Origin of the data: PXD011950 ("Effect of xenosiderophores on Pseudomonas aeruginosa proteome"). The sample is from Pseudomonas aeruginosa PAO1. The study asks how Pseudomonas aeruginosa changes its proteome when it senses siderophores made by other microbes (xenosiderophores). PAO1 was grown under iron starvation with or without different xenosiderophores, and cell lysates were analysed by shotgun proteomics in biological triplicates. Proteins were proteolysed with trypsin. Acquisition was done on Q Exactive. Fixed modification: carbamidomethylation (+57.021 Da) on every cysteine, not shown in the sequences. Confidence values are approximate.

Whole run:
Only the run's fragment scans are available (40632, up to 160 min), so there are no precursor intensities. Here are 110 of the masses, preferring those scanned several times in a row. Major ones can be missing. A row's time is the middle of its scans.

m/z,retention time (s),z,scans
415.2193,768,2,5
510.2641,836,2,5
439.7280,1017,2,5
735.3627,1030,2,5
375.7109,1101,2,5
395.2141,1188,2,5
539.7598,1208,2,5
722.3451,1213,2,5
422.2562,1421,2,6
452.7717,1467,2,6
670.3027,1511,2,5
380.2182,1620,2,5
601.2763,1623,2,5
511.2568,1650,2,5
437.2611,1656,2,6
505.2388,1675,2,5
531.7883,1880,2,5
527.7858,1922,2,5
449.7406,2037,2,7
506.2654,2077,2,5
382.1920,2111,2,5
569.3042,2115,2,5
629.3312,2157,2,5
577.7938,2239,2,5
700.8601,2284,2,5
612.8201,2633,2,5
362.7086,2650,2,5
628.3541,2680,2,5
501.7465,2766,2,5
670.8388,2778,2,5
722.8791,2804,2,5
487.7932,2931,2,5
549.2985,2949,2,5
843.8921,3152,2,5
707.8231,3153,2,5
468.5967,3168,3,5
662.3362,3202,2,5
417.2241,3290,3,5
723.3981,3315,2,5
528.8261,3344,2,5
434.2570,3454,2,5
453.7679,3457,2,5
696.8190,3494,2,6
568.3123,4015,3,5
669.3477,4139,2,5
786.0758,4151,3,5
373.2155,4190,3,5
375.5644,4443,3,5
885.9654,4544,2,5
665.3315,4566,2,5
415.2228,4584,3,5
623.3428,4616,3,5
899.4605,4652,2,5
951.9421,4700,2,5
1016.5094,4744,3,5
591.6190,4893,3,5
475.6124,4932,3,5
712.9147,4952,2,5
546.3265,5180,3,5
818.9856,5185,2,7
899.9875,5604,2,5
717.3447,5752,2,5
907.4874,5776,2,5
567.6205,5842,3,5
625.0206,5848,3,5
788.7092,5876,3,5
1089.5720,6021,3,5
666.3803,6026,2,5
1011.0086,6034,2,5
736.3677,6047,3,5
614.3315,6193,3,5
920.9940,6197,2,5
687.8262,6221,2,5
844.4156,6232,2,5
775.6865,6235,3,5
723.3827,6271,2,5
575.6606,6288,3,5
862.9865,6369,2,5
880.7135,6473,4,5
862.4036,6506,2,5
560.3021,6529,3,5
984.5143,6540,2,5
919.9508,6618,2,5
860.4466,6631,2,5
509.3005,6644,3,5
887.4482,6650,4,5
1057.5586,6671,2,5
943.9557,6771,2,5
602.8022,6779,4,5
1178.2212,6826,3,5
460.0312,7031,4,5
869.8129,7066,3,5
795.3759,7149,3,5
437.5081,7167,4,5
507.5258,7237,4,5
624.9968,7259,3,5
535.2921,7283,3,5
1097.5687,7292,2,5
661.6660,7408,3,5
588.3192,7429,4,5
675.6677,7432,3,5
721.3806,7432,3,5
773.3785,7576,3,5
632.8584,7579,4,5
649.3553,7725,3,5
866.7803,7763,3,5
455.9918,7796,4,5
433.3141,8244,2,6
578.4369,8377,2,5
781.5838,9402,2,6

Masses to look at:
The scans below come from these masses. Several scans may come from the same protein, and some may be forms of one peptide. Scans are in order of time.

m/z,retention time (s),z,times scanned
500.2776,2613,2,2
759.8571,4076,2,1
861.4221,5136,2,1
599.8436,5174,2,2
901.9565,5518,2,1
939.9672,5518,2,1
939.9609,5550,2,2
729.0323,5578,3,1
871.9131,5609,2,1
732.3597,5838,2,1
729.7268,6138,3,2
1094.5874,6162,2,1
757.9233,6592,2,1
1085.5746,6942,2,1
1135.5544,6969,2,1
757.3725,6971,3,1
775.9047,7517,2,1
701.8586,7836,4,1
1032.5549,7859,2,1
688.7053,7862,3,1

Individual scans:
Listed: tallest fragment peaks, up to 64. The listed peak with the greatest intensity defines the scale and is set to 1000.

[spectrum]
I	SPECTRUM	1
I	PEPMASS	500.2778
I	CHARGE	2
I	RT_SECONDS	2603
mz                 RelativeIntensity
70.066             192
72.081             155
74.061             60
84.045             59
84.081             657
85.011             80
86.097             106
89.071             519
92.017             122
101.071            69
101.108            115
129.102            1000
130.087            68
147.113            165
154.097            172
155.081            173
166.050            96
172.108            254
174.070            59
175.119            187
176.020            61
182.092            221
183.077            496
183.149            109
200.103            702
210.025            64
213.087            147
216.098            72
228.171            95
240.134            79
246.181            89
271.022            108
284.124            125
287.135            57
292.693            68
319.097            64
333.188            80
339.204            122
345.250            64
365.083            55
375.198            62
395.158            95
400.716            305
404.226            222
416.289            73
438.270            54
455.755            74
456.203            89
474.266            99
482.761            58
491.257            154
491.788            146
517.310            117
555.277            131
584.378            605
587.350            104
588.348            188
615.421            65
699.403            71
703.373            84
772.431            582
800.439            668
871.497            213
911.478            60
Best hit: AQTDPAAVVK
P(correct): 99%
Source protein: Urocanate hydratase (hutU, Q02ER6)
Fragment assignments:
m/z 147.113: y1
m/z 246.181: y2
m/z 345.250: y3
m/z 416.289: y4
m/z 584.378: y6
m/z 292.693: y6 2+
m/z 699.403: y7
m/z 200.103: b2
m/z 129.102: y1-H2O
m/z 130.087: y1-NH3
m/z 911.478: y9-NH3
m/z 455.755: y9-H2O 2+
m/z 182.092: b2-H2O
m/z 183.077: b2-NH3
m/z 284.124: b3-NH3
m/z 172.108: a2
m/z 240.134: int PAA
m/z 339.204: int PAAV
m/z 438.270: int PAAVV
m/z 70.066: immonium P
m/z 72.081: immonium V
m/z 74.061: immonium T
m/z 84.045: immonium Q-NH3
m/z 84.081: immonium K-NH3
m/z 101.071: immonium Q
m/z 101.108: immonium K
Apparently also in the isolation window: KVGQLVAER (2+, m/z 500.30): y1 175.119, b2 228.171, y3 375.198, y4 474.266, y5 587.350, y7 772.431, y8 871.497

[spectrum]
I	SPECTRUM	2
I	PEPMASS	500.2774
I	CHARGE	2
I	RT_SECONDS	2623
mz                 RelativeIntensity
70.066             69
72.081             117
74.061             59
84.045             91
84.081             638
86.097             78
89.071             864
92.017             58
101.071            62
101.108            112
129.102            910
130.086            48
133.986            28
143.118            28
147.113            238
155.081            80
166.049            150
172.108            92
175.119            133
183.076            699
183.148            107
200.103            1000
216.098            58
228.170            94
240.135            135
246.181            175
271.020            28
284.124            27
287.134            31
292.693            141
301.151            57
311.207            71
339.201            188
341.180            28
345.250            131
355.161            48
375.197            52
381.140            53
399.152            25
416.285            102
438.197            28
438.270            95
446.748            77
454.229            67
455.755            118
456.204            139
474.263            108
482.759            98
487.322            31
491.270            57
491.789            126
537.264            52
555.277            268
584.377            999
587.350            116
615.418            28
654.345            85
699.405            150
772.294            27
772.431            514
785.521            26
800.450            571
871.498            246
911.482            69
Same precursor as scan 1 and at about the same time. Shared peaks include scan 1's b2, y1, y2, y3, y4, y6, y6 2+ and y7.
Best hit: AQTDPAAVVK
P(correct): 99%
Source protein: Urocanate hydratase (hutU, Q02ER6)
Fragment assignments:
m/z 147.113: y1
m/z 246.181: y2
m/z 345.250: y3
m/z 416.285: y4
m/z 487.322: y5
m/z 584.377: y6
m/z 292.693: y6 2+
m/z 699.405: y7
m/z 800.450: y8
m/z 200.103: b2
m/z 301.151: b3
m/z 129.102: y1-H2O
m/z 130.086: y1-NH3
m/z 911.482: y9-NH3
m/z 455.755: y9-H2O 2+
m/z 183.076: b2-NH3
m/z 284.124: b3-NH3
m/z 399.152: b4-NH3
m/z 172.108: a2
m/z 491.270: prec-H2O 2+
m/z 240.135: int PAA
m/z 339.201: int PAAV
m/z 355.161: int DPAA
m/z 438.270: int PAAVV
m/z 70.066: immonium P
m/z 72.081: immonium V
m/z 74.061: immonium T
m/z 84.045: immonium Q-NH3
m/z 84.081: immonium K-NH3
m/z 101.071: immonium Q
m/z 101.108: immonium K
Apparently also in the isolation window: KVGQLVAER (2+, m/z 500.30): y1 175.119, b2 228.170, y3 375.197, y4 474.263, y5 587.350, y7 772.431, y8 871.498

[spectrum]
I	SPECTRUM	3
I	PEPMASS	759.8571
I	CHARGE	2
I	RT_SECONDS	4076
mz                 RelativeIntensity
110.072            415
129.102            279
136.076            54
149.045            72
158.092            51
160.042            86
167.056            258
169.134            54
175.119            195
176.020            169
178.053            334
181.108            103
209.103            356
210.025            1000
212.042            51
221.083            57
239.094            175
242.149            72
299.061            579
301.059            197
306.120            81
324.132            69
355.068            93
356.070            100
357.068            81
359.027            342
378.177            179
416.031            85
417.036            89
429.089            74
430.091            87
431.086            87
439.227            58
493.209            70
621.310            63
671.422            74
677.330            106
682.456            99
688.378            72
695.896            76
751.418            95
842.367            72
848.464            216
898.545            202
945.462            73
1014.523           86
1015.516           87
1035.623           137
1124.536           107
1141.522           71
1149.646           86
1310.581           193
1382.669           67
Best hit: HADAGYQVAIDCAK
P(correct): 90%
Source protein: Urocanate hydratase (hutU, Q02ER6)
Fragment assignments:
m/z 378.177: y3
m/z 493.209: y4
m/z 677.330: y6
m/z 1124.536: y10
m/z 1310.581: y12
m/z 209.103: b2
m/z 324.132: b3
m/z 842.367: b8
m/z 1141.522: b11
m/z 129.102: y1-H2O
m/z 306.120: b3-H2O
m/z 181.108: a2
m/z 110.072: immonium H
m/z 136.076: immonium Y

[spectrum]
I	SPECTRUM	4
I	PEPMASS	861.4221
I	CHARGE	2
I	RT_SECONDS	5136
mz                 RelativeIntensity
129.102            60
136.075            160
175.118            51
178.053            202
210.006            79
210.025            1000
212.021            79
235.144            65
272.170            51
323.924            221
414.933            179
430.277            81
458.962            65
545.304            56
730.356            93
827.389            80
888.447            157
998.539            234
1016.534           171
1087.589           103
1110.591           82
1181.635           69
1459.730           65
Best hit: YVDEQAKDLDDALAR
P(correct): 99%
Source protein: Urocanate hydratase (hutU, Q02ER6)
Fragment assignments:
m/z 175.118: y1
m/z 430.277: y4
m/z 545.304: y5
m/z 888.447: y8
m/z 1016.534: y9
m/z 1087.589: y10
m/z 1459.730: y13
m/z 730.356: y13 2+
m/z 998.539: y9-H2O
m/z 235.144: a2
m/z 136.075: immonium Y

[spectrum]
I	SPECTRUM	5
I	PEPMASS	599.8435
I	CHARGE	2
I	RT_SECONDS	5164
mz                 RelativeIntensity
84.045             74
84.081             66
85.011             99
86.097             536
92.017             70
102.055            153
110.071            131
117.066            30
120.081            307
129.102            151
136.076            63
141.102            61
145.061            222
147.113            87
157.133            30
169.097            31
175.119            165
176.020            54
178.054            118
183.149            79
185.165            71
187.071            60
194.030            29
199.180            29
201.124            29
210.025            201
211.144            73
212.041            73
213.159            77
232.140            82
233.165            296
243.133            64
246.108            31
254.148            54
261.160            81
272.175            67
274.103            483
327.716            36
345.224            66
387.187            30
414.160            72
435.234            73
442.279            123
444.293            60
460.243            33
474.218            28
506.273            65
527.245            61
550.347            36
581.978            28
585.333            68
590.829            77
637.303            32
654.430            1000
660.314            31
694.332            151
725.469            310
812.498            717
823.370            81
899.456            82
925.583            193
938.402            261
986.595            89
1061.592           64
Best hit: SGELSAPIVIGR
P(correct): 99%
Source protein: Urocanate hydratase (hutU, Q02ER6)
Fragment assignments:
m/z 175.119: y1
m/z 232.140: y2
m/z 345.224: y3
m/z 444.293: y4
m/z 654.430: y6
m/z 327.716: y6 2+
m/z 725.469: y7
m/z 812.498: y8
m/z 925.583: y9
m/z 145.061: b2
m/z 274.103: b3
m/z 387.187: b4
m/z 474.218: b5
m/z 527.245: b6-H2O
m/z 117.066: a2
m/z 246.108: a3
m/z 141.102: int AP-CO
m/z 169.097: int AP
m/z 183.149: int PI-CO
m/z 185.165: int IV-CO
m/z 187.071: int GE
m/z 201.124: int LS
m/z 211.144: int PI
m/z 213.159: int IV
m/z 243.133: int EL
m/z 84.045: immonium E-H2O
m/z 86.097: immonium L/I
m/z 102.055: immonium E

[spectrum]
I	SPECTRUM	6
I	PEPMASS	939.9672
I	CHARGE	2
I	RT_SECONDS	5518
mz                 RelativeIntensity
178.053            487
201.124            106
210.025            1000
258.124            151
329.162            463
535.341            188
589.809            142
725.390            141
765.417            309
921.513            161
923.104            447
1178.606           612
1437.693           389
Best hit: WAALSGDPQDIYKTDAK
P(correct): 90%
Source protein: Urocanate hydratase (hutU, Q02ER6)
Fragment assignments:
m/z 725.390: y6
m/z 1178.606: y10
m/z 589.809: y10 2+
m/z 1437.693: y13
m/z 258.124: b2
m/z 329.162: b3
m/z 201.124: y2-NH3

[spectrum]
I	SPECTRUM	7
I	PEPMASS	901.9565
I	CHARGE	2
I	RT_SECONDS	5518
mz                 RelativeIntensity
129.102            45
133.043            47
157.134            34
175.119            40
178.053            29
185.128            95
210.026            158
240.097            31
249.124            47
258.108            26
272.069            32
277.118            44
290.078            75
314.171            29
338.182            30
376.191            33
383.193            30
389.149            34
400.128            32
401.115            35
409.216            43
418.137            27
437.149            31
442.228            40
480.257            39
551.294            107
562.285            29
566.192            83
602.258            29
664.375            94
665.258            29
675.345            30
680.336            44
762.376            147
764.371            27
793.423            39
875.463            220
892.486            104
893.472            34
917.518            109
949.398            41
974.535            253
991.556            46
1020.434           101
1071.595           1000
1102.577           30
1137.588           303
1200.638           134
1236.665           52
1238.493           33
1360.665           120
Best hit: ALEQCEPGPGVIAAAYR with an M+1 precursor
P(correct): 90%
Fragment assignments:
m/z 175.119: y1
m/z 338.182: y2
m/z 409.216: y3
m/z 480.257: y4
m/z 551.294: y5
m/z 664.375: y6
m/z 917.518: y9
m/z 974.535: y10
m/z 1071.595: y11
m/z 1200.638: y12
m/z 1360.665: y13
m/z 185.128: b2
m/z 314.171: b3
m/z 442.228: b4
m/z 602.258: b5
m/z 157.134: a2
m/z 240.097: int EQ-H2O
m/z 258.108: int EQ
m/z 272.069: int CE-H2O
m/z 290.078: int CE
m/z 400.128: int EQC-H2O
m/z 418.137: int EQC
m/z 133.043: immonium C(cam)

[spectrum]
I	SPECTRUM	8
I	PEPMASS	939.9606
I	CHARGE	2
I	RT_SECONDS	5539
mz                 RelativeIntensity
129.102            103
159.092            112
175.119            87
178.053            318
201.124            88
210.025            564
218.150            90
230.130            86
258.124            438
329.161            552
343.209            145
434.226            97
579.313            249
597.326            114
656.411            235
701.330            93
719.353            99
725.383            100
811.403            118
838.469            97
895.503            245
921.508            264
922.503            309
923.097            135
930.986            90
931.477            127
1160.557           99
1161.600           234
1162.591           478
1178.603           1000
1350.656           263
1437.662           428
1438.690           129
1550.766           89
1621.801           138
Same precursor as scan 6 and at about the same time. The peaks in common include that scan's b2, b3, y6 and y10.
Best hit: WAALSGDPQDIYKTDAK
P(correct): 90%
Source protein: Urocanate hydratase (hutU, Q02ER6)
Fragment assignments:
m/z 218.150: y2
m/z 434.226: y4
m/z 725.383: y6
m/z 838.469: y7
m/z 1178.603: y10
m/z 1350.656: y12
m/z 719.353: y13 2+
m/z 1550.766: y14
m/z 1621.801: y15
m/z 811.403: y15 2+
m/z 258.124: b2
m/z 329.161: b3
m/z 701.330: b7
m/z 129.102: y1-H2O
m/z 201.124: y2-NH3
m/z 230.130: a2
m/z 159.092: immonium W

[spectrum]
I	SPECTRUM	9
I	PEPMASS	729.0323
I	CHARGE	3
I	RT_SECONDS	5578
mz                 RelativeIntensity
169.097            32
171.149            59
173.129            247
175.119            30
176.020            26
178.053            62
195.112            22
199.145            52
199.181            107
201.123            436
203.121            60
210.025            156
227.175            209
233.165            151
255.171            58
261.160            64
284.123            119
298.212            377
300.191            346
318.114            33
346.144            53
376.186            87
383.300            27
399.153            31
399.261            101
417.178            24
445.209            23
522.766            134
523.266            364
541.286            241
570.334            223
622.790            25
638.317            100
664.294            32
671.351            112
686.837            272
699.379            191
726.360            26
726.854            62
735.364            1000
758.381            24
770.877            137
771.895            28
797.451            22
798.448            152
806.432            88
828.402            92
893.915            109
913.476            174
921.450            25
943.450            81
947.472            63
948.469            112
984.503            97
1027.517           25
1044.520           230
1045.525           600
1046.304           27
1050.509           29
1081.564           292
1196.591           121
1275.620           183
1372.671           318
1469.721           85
Best hit: SLVVMDAPPPQEDCRPFVK
P(correct): 99%
Source protein: N-acetylmuramate/N-acetylglucosamine kinase (amgK, Q9I5U1)
Fragment assignments:
m/z 806.432: y6
m/z 921.450: y7
m/z 1050.509: y8
m/z 1275.620: y10
m/z 638.317: y10 2+
m/z 1372.671: y11
m/z 686.837: y11 2+
m/z 1469.721: y12
m/z 735.364: y12 2+
m/z 770.877: y13 2+
m/z 828.402: y14 2+
m/z 893.915: y15 2+
m/z 943.450: y16 2+
m/z 201.123: b2
m/z 300.191: b3
m/z 399.261: b4
m/z 726.360: y12-H2O 2+
m/z 726.854: y12-NH3 2+
m/z 173.129: a2
m/z 169.097: int AP
m/z 171.149: int VV-CO
m/z 195.112: int PP
m/z 199.145: int VV
m/z 284.123: int DAP
m/z 318.114: int MDA
m/z 346.144: int VMD
m/z 417.178: int VMDA
m/z 445.209: int VVMD
m/z 664.294: int PPPQED

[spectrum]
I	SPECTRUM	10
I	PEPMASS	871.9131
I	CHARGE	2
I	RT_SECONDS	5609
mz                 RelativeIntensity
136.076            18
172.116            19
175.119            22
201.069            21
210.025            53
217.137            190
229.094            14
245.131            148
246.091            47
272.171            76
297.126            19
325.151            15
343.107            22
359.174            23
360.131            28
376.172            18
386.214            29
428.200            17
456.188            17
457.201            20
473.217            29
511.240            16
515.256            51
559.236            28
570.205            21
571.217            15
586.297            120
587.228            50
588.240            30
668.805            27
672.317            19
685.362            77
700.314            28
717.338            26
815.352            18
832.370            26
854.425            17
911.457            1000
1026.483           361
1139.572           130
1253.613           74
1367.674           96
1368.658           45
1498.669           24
Best hit: MLMNNLDPEVAENPR
P(correct): 99%
Source protein: Urocanate hydratase (hutU, Q02ER6)
Fragment assignments:
m/z 175.119: y1
m/z 272.171: y2
m/z 386.214: y3
m/z 515.256: y4
m/z 586.297: y5
m/z 685.362: y6
m/z 911.457: y8
m/z 1026.483: y9
m/z 1139.572: y10
m/z 1253.613: y11
m/z 245.131: b2
m/z 376.172: b3
m/z 717.338: b6
m/z 832.370: b7
m/z 587.228: b5-NH3
m/z 700.314: b6-NH3
m/z 217.137: a2
m/z 229.094: int NN
m/z 246.091: int MN
m/z 359.174: int LMN
m/z 360.131: int MNN
m/z 457.201: int NNLD
m/z 473.217: int LMNN

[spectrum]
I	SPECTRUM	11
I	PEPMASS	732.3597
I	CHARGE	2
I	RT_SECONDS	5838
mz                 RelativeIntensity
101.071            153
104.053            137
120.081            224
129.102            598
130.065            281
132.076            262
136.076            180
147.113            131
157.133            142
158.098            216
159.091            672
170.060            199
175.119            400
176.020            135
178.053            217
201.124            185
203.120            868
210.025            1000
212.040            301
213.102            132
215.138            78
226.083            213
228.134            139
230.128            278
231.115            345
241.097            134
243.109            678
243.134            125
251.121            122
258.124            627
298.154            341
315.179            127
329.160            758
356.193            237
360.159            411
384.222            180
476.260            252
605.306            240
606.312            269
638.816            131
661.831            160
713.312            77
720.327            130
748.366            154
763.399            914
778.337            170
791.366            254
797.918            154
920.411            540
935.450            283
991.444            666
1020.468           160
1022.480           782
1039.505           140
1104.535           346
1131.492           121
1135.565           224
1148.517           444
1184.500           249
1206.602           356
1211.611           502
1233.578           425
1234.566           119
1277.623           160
Relative to scan 8, this peptide measures about 415.20 Da lighter. The peaks in common include scan 8's b2 and b3. Moved by the same mass: that scan's y10 to 763.399 (y6 here), y12 to 935.450 (y8 here), y14 to 1135.565 (y10 here), y15 to 1206.602 (y11 here).
Best hit: WAALSGDPQDIYK
P(correct): 99%
Source protein: Urocanate hydratase (hutU, Q02ER6)
Fragment assignments:
m/z 147.113: y1
m/z 763.399: y6
m/z 935.450: y8
m/z 1022.480: y9
m/z 1135.565: y10
m/z 1206.602: y11
m/z 258.124: b2
m/z 329.160: b3
m/z 129.102: y1-H2O
m/z 230.128: a2
m/z 101.071: immonium Q
m/z 136.076: immonium Y
m/z 159.091: immonium W
Apparently also in the isolation window: MVELAEADEGPFR (2+, m/z 732.35): y1 175.119, b2 231.115, b3 360.159, y4 476.260, y5 605.306, y6 720.327, y7 791.366, y8 920.411, y9 991.444, y10 1104.535, y11 1233.578

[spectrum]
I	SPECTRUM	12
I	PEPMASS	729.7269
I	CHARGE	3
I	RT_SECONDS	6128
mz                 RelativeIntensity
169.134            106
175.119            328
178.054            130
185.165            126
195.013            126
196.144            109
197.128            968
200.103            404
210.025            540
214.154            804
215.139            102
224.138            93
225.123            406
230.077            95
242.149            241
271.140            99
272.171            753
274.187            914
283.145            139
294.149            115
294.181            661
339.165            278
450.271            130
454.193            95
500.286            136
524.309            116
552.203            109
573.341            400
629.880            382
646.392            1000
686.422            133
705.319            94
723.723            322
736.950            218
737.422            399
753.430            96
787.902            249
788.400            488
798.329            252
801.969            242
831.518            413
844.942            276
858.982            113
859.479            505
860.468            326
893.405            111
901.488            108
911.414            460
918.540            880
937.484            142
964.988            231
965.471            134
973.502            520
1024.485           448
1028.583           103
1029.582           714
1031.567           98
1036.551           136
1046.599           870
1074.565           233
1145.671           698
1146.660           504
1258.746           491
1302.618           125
Best hit: QLNDDETLLVQSGKPVGVFK
P(correct): 99%
Source protein: Urocanate hydratase (hutU, Q02ER6)
Fragment assignments:
m/z 294.181: y2
m/z 197.128: y3 2+
m/z 450.271: y4
m/z 646.392: y6
m/z 831.518: y8
m/z 918.540: y9
m/z 1046.599: y10
m/z 1145.671: y11
m/z 573.341: y11 2+
m/z 1258.746: y12
m/z 629.880: y12 2+
m/z 686.422: y13 2+
m/z 736.950: y14 2+
m/z 858.982: y16 2+
m/z 242.149: b2
m/z 1028.583: y10-H2O
m/z 1029.582: y10-NH3
m/z 224.138: b2-H2O
m/z 225.123: b2-NH3
m/z 339.165: b3-NH3
m/z 454.193: b4-NH3
m/z 798.329: b7-H2O
m/z 911.414: b8-H2O
m/z 1024.485: b9-H2O
m/z 214.154: a2
m/z 723.723: prec-H2O 3+
m/z 215.139: int TL
m/z 230.077: int ND
m/z 500.286: int PVGVF

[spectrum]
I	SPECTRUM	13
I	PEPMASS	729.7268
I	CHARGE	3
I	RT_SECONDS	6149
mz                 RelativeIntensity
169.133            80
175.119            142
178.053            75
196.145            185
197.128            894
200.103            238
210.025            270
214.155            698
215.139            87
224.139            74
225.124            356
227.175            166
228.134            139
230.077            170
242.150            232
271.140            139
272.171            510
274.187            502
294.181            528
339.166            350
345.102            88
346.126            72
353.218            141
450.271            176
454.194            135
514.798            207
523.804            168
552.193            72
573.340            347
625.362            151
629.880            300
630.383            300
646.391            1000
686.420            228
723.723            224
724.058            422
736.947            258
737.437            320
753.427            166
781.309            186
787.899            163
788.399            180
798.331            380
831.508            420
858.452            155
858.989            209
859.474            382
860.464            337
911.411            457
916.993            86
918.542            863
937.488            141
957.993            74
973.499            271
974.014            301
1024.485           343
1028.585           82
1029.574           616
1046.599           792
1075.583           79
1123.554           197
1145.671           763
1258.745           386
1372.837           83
The same precursor as scan 12 and at about the same time. Recurring here: that scan's y10, y11, y11 2+, y12, y12 2+, y13 2+, y14 2+ and y16 2+.
Best hit: QLNDDETLLVQSGKPVGVFK
P(correct): 99%
Source protein: Urocanate hydratase (hutU, Q02ER6)
Fragment assignments:
m/z 294.181: y2
m/z 197.128: y3 2+
m/z 450.271: y4
m/z 646.391: y6
m/z 831.508: y8
m/z 918.542: y9
m/z 1046.599: y10
m/z 523.804: y10 2+
m/z 1145.671: y11
m/z 573.340: y11 2+
m/z 1258.745: y12
m/z 629.880: y12 2+
m/z 686.420: y13 2+
m/z 736.947: y14 2+
m/z 858.989: y16 2+
m/z 242.150: b2
m/z 1028.585: y10-H2O
m/z 1029.574: y10-NH3
m/z 514.798: y10-H2O 2+
m/z 224.139: b2-H2O
m/z 225.124: b2-NH3
m/z 339.166: b3-NH3
m/z 454.194: b4-NH3
m/z 798.331: b7-H2O
m/z 911.411: b8-H2O
m/z 1024.485: b9-H2O
m/z 1123.554: b10-H2O
m/z 214.155: a2
m/z 723.723: prec-H2O 3+
m/z 724.058: prec-NH3 3+
m/z 215.139: int TL
m/z 227.175: int LL
m/z 228.134: int LN
m/z 230.077: int ND
m/z 345.102: int NDD
m/z 346.126: int DET
m/z 353.218: int PVGV
m/z 630.383: y12 2+ 13C

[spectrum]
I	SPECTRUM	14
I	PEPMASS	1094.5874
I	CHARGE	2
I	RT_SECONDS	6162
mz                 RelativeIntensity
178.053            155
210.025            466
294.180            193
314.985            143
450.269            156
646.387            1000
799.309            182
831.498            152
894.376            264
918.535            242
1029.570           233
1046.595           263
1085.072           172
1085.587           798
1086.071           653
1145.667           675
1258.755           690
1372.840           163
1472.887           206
Best hit: QLNDDETLLVQSGKPVGVFK with an M+1 precursor
P(correct): 85%
Source protein: Urocanate hydratase (hutU, Q02ER6)
Fragment assignments:
m/z 294.180: y2
m/z 450.269: y4
m/z 646.387: y6
m/z 831.498: y8
m/z 918.535: y9
m/z 1046.595: y10
m/z 1145.667: y11
m/z 1258.755: y12
m/z 1472.887: y14
m/z 1029.570: y10-NH3
m/z 799.309: b7-NH3
m/z 1085.072: prec-H2O 2+
m/z 1085.587: prec-NH3 2+

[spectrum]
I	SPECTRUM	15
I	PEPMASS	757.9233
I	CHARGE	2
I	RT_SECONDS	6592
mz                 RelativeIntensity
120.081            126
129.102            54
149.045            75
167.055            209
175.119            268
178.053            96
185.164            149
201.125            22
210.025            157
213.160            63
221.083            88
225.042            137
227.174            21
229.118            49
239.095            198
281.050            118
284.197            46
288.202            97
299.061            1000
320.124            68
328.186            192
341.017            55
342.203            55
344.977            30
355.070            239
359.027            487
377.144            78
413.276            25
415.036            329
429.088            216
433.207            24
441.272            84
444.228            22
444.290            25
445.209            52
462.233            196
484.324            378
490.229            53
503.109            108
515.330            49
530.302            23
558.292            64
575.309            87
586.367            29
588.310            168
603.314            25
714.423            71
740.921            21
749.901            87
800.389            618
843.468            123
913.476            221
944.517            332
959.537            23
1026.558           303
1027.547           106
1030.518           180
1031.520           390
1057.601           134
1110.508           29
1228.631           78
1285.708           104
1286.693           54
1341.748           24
Best hit: unidentified
Seems to contain ions of: FGDGILLPDGQLDR (2+, m/z 758.39): y1 175.119, b3 320.124, b4 377.144, b5 490.229, y5 588.310, b6 603.314, y7 800.389, y8 913.476, y9 1026.558

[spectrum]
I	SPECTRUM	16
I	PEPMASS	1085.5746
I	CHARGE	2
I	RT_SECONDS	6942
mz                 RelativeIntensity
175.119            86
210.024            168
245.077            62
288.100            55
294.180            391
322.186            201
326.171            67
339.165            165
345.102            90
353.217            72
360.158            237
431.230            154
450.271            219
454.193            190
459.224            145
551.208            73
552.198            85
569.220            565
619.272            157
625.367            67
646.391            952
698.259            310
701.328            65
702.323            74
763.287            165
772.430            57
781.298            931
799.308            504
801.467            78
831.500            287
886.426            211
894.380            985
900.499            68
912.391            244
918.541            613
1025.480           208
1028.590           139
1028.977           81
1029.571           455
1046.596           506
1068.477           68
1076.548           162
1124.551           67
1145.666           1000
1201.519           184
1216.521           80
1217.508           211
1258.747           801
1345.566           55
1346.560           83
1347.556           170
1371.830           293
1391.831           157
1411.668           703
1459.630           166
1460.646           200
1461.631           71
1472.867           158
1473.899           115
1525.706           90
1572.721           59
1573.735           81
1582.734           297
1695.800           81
Compared with scan 13, this peptide measures about 17.02 Da lighter. The peaks in common include that scan's y2, y4, y6, y8, y9, y10, y11 and y12.
Best hit: [-17.0265]-QLNDDETLLVQSGKPVGVFK
P(correct): 99%
Source protein: Urocanate hydratase (hutU, Q02ER6)
Fragment assignments:
m/z 294.180: y2
m/z 450.271: y4
m/z 646.391: y6
m/z 831.500: y8
m/z 918.541: y9
m/z 1046.596: y10
m/z 1145.666: y11
m/z 1258.747: y12
m/z 1371.830: y13
m/z 1472.867: y14
m/z 801.467: y15 2+
m/z 339.165: b3
m/z 454.193: b4
m/z 569.220: b5
m/z 698.259: b6
m/z 799.308: b7
m/z 912.391: b8
m/z 1025.480: b9
m/z 1124.551: b10
m/z 1028.590: y10-H2O
m/z 1029.571: y10-NH3
m/z 551.208: b5-H2O
m/z 552.198: b5-NH3
m/z 781.298: b7-H2O
m/z 894.380: b8-H2O
m/z 245.077: int DE
m/z 345.102: int NDD
m/z 353.217: int PVGV

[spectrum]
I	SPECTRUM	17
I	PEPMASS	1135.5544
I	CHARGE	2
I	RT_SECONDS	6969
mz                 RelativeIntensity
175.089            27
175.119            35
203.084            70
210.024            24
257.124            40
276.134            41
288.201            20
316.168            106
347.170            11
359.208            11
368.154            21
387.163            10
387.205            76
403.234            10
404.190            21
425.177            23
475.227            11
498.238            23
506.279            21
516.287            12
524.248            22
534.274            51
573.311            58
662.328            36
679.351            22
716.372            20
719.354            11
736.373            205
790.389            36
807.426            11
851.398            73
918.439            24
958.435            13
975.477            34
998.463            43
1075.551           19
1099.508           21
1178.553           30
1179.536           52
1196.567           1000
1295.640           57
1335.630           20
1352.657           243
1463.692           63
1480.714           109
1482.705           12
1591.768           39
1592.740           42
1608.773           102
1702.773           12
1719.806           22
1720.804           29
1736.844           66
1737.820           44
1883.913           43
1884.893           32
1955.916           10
Best hit: AMLAFQQQGVPTFDYGNNIR
P(correct): 99%
Source protein: Urocanate hydratase (hutU, Q02ER6)
Fragment assignments:
m/z 175.119: y1
m/z 288.201: y2
m/z 516.287: y4
m/z 573.311: y5
m/z 736.373: y6
m/z 851.398: y7
m/z 998.463: y8
m/z 1099.508: y9
m/z 1196.567: y10
m/z 1295.640: y11
m/z 1352.657: y12
m/z 1480.714: y13
m/z 1608.773: y14
m/z 1736.844: y15
m/z 1883.913: y16
m/z 203.084: b2
m/z 316.168: b3
m/z 387.205: b4
m/z 534.274: b5
m/z 662.328: b6
m/z 790.389: b7
m/z 918.439: b8
m/z 975.477: b9
m/z 719.354: y6-NH3
m/z 1178.553: y10-H2O
m/z 1179.536: y10-NH3
m/z 1335.630: y12-NH3
m/z 1463.692: y13-NH3
m/z 1719.806: y15-NH3
m/z 958.435: b9-NH3
m/z 175.089: a2
m/z 359.208: a4
m/z 506.279: a5
m/z 257.124: int QQ
m/z 276.134: int FQ
m/z 347.170: int AFQ
m/z 404.190: int FQQ
m/z 475.227: int AFQQ
m/z 1720.804: y15-NH3 13C

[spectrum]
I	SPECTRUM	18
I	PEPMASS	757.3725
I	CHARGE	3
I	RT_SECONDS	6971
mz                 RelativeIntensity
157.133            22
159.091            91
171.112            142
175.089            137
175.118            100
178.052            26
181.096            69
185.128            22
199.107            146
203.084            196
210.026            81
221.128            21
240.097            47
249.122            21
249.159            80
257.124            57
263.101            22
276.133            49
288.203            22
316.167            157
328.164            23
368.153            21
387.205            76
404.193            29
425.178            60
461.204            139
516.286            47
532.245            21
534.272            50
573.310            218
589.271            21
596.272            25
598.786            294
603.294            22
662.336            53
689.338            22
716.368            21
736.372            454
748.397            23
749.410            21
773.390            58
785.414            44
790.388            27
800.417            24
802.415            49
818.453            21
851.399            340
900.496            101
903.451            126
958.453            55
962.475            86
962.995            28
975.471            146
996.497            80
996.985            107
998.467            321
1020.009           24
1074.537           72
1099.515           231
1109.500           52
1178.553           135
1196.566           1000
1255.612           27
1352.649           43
Same neutral mass as scan 17, at another charge and at about the same time. Recurring here: scan 17's y4, y5, y6, y7, y8, y9, y10 and y12.
Best hit: AMLAFQQQGVPTFDYGNNIR
P(correct): 99%
Source protein: Urocanate hydratase (hutU, Q02ER6)
Fragment assignments:
m/z 175.118: y1
m/z 288.203: y2
m/z 516.286: y4
m/z 573.310: y5
m/z 736.372: y6
m/z 851.399: y7
m/z 998.467: y8
m/z 1099.515: y9
m/z 1196.566: y10
m/z 598.786: y10 2+
m/z 1352.649: y12
m/z 203.084: b2
m/z 316.167: b3
m/z 387.205: b4
m/z 534.272: b5
m/z 662.336: b6
m/z 790.388: b7
m/z 975.471: b9
m/z 1074.537: b10
m/z 1178.553: y10-H2O
m/z 1255.612: b12-NH3
m/z 175.089: a2
m/z 157.133: int LA-CO
m/z 171.112: int PT-CO
m/z 181.096: int PT-H2O
m/z 185.128: int LA
m/z 199.107: int PT
m/z 221.128: int TF-CO
m/z 249.122: int TF
m/z 257.124: int QQ
m/z 263.101: int FD
m/z 276.133: int FQ
m/z 404.193: int FQQ
m/z 461.204: int PTFD

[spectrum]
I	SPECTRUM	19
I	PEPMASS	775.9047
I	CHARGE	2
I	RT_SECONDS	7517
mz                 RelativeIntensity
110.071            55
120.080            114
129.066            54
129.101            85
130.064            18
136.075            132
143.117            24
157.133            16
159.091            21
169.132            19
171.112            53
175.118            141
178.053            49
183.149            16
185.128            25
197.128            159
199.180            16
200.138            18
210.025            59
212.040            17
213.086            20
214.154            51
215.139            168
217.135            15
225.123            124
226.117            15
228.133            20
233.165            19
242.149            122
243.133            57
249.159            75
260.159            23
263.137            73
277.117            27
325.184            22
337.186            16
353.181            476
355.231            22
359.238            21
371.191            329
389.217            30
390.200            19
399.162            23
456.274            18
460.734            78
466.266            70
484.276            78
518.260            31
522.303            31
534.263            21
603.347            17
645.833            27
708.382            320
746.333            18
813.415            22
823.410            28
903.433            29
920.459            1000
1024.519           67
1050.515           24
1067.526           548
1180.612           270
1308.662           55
Best hit: ELQLFPDWYLAR
P(correct): 99%
Source protein: N-acetylmuramate/N-acetylglucosamine kinase (amgK, Q9I5U1)
Fragment assignments:
m/z 175.118: y1
m/z 359.238: y3
m/z 522.303: y4
m/z 708.382: y5
m/z 823.410: y6
m/z 920.459: y7
m/z 460.734: y7 2+
m/z 1067.526: y8
m/z 534.263: y8 2+
m/z 1180.612: y9
m/z 1308.662: y10
m/z 243.133: b2
m/z 371.191: b3
m/z 484.276: b4
m/z 903.433: y7-NH3
m/z 645.833: y10-H2O 2+
m/z 225.123: b2-H2O
m/z 353.181: b3-H2O
m/z 466.266: b4-H2O
m/z 215.139: a2
m/z 157.133: int LA-CO
m/z 185.128: int LA
m/z 213.086: int PD
m/z 214.154: int LQ-CO
m/z 242.149: int LQ
m/z 355.231: int LQL
m/z 389.217: int QLF
m/z 399.162: int PDW
m/z 120.080: immonium F
m/z 136.075: immonium Y
m/z 159.091: immonium W

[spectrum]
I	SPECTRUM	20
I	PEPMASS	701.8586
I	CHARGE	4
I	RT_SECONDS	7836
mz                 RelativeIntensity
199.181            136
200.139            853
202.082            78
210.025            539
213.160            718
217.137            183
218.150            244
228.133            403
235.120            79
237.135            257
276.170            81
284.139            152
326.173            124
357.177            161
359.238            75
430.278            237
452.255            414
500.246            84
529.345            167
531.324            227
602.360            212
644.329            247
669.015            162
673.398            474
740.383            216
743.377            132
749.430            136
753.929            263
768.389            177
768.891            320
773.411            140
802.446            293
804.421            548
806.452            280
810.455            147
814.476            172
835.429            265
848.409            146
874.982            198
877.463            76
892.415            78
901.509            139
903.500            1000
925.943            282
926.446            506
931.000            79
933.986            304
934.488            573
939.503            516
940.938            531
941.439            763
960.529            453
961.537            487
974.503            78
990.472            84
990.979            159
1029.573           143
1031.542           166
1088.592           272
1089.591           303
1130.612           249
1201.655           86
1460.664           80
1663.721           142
Best hit: VLIANSNLVPHWATWEHFNELDAK
P(correct): 90%
Source protein: Urocanate hydratase (hutU, Q02ER6)
Fragment assignments:
m/z 218.150: y2
m/z 892.415: y14 2+
m/z 940.938: y15 2+
m/z 990.472: y16 2+
m/z 213.160: b2
m/z 200.139: y2-H2O
m/z 941.439: y15 2+ 13C
m/z 990.979: y16 2+ 13C

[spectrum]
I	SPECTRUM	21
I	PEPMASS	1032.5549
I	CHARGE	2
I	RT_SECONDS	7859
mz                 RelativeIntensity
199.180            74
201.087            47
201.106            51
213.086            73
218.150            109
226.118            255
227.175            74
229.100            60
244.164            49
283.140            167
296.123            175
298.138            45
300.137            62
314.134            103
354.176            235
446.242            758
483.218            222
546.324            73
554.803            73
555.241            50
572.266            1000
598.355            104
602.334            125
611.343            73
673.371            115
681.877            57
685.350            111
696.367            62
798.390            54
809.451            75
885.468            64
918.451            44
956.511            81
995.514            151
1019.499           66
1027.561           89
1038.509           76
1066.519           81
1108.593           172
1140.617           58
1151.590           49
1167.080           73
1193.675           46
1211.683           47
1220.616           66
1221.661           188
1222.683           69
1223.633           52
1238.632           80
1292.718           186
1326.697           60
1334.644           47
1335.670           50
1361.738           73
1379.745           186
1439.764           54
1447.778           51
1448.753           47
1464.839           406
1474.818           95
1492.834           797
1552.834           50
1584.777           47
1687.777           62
Best hit: RPELAELGELLASLPQGAEA
P(correct): 90%
Source protein: N-acetylmuramate/N-acetylglucosamine kinase (amgK, Q9I5U1)
Fragment assignments:
m/z 572.266: y6
m/z 685.350: y7
m/z 956.511: y10
m/z 696.367: b6
m/z 809.451: b7
m/z 995.514: b9
m/z 1108.593: b10
m/z 554.803: b10 2+
m/z 611.343: b11 2+
m/z 1292.718: b12
m/z 1379.745: b13
m/z 1492.834: b14
m/z 201.087: y2-H2O
m/z 555.241: y6-NH3
m/z 1238.632: y13-NH3
m/z 602.334: b11-H2O 2+
m/z 1361.738: b13-H2O
m/z 1474.818: b14-H2O
m/z 1464.839: a14
m/z 199.180: int LL-CO
m/z 226.118: int PQ
m/z 227.175: int LL
m/z 283.140: int PQG
m/z 354.176: int PQGA
m/z 483.218: int PQGAE

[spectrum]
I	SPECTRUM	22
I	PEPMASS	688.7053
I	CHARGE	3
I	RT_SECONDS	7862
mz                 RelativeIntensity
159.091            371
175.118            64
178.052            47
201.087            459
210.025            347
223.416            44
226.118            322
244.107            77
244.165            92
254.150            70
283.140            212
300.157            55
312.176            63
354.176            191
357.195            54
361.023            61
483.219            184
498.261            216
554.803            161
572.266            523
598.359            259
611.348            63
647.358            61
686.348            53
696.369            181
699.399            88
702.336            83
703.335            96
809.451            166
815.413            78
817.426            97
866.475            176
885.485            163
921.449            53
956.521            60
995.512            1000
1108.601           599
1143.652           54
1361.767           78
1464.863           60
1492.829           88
The same neutral mass as scan 21, in a different charge state and at about the same time. Recurring here: scan 21's b7, b9, b10, b10 2+, b11 2+, b14, y6 and y10.
Best hit: RPELAELGELLASLPQGAEA
P(correct): 90%
Source protein: N-acetylmuramate/N-acetylglucosamine kinase (amgK, Q9I5U1)
Fragment assignments:
m/z 572.266: y6
m/z 956.521: y10
m/z 696.369: b6
m/z 809.451: b7
m/z 866.475: b8
m/z 995.512: b9
m/z 498.261: b9 2+
m/z 1108.601: b10
m/z 554.803: b10 2+
m/z 611.348: b11 2+
m/z 1492.829: b14
m/z 201.087: y2-H2O
m/z 226.118: int PQ
m/z 283.140: int PQG
m/z 300.157: int ELG
m/z 354.176: int PQGA
m/z 483.219: int PQGAE
Apparently also in the isolation window: WGLLTDDMSNLLDFQHR (3+, m/z 687.67): y1 175.118, b2 244.107, y2 312.176, b3 357.195, b6 686.348, y5 702.336, y6 815.413

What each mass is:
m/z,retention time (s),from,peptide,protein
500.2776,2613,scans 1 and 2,AQTDPAAVVK,hutU
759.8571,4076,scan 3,HADAGYQVAIDCAK,hutU
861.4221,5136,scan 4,YVDEQAKDLDDALAR,hutU
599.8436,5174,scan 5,SGELSAPIVIGR,hutU
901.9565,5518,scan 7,ALEQCEPGPGVIAAAYR with an M+1 precursor,-
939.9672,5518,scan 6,WAALSGDPQDIYKTDAK,hutU
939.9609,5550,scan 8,WAALSGDPQDIYKTDAK,hutU
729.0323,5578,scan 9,SLVVMDAPPPQEDCRPFVK,amgK
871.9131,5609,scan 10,MLMNNLDPEVAENPR,hutU
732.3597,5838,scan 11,WAALSGDPQDIYK,hutU
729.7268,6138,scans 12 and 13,QLNDDETLLVQSGKPVGVFK,hutU
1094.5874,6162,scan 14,QLNDDETLLVQSGKPVGVFK with an M+1 precursor,hutU
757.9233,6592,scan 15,not assigned,-
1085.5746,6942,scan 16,[-17.0265]-QLNDDETLLVQSGKPVGVFK,hutU
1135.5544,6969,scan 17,AMLAFQQQGVPTFDYGNNIR,hutU
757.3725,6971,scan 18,AMLAFQQQGVPTFDYGNNIR,hutU
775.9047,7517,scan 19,ELQLFPDWYLAR,amgK
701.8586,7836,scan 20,VLIANSNLVPHWATWEHFNELDAK,hutU
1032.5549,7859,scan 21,RPELAELGELLASLPQGAEA,amgK
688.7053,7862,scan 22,RPELAELGELLASLPQGAEA,amgK

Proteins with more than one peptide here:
- Scans 1, 2, 3, 4, 5, 6, 8, 10, 11, 12, 13, 14, 16, 17, 18 and 20: 10 peptides of Urocanate hydratase (hutU, Q02ER6). These scans cover residues 33-47, 74-93, 101-124, 211-225, 288-297, 309-328, 363-379, 431-442 and 533-546 of its 559 residues.
- Scans 9, 19, 21 and 22: 3 peptides of N-acetylmuramate/N-acetylglucosamine kinase (amgK, Q9I5U1). These scans cover residues 56-74, 152-163 and 319-338 of its 338 residues.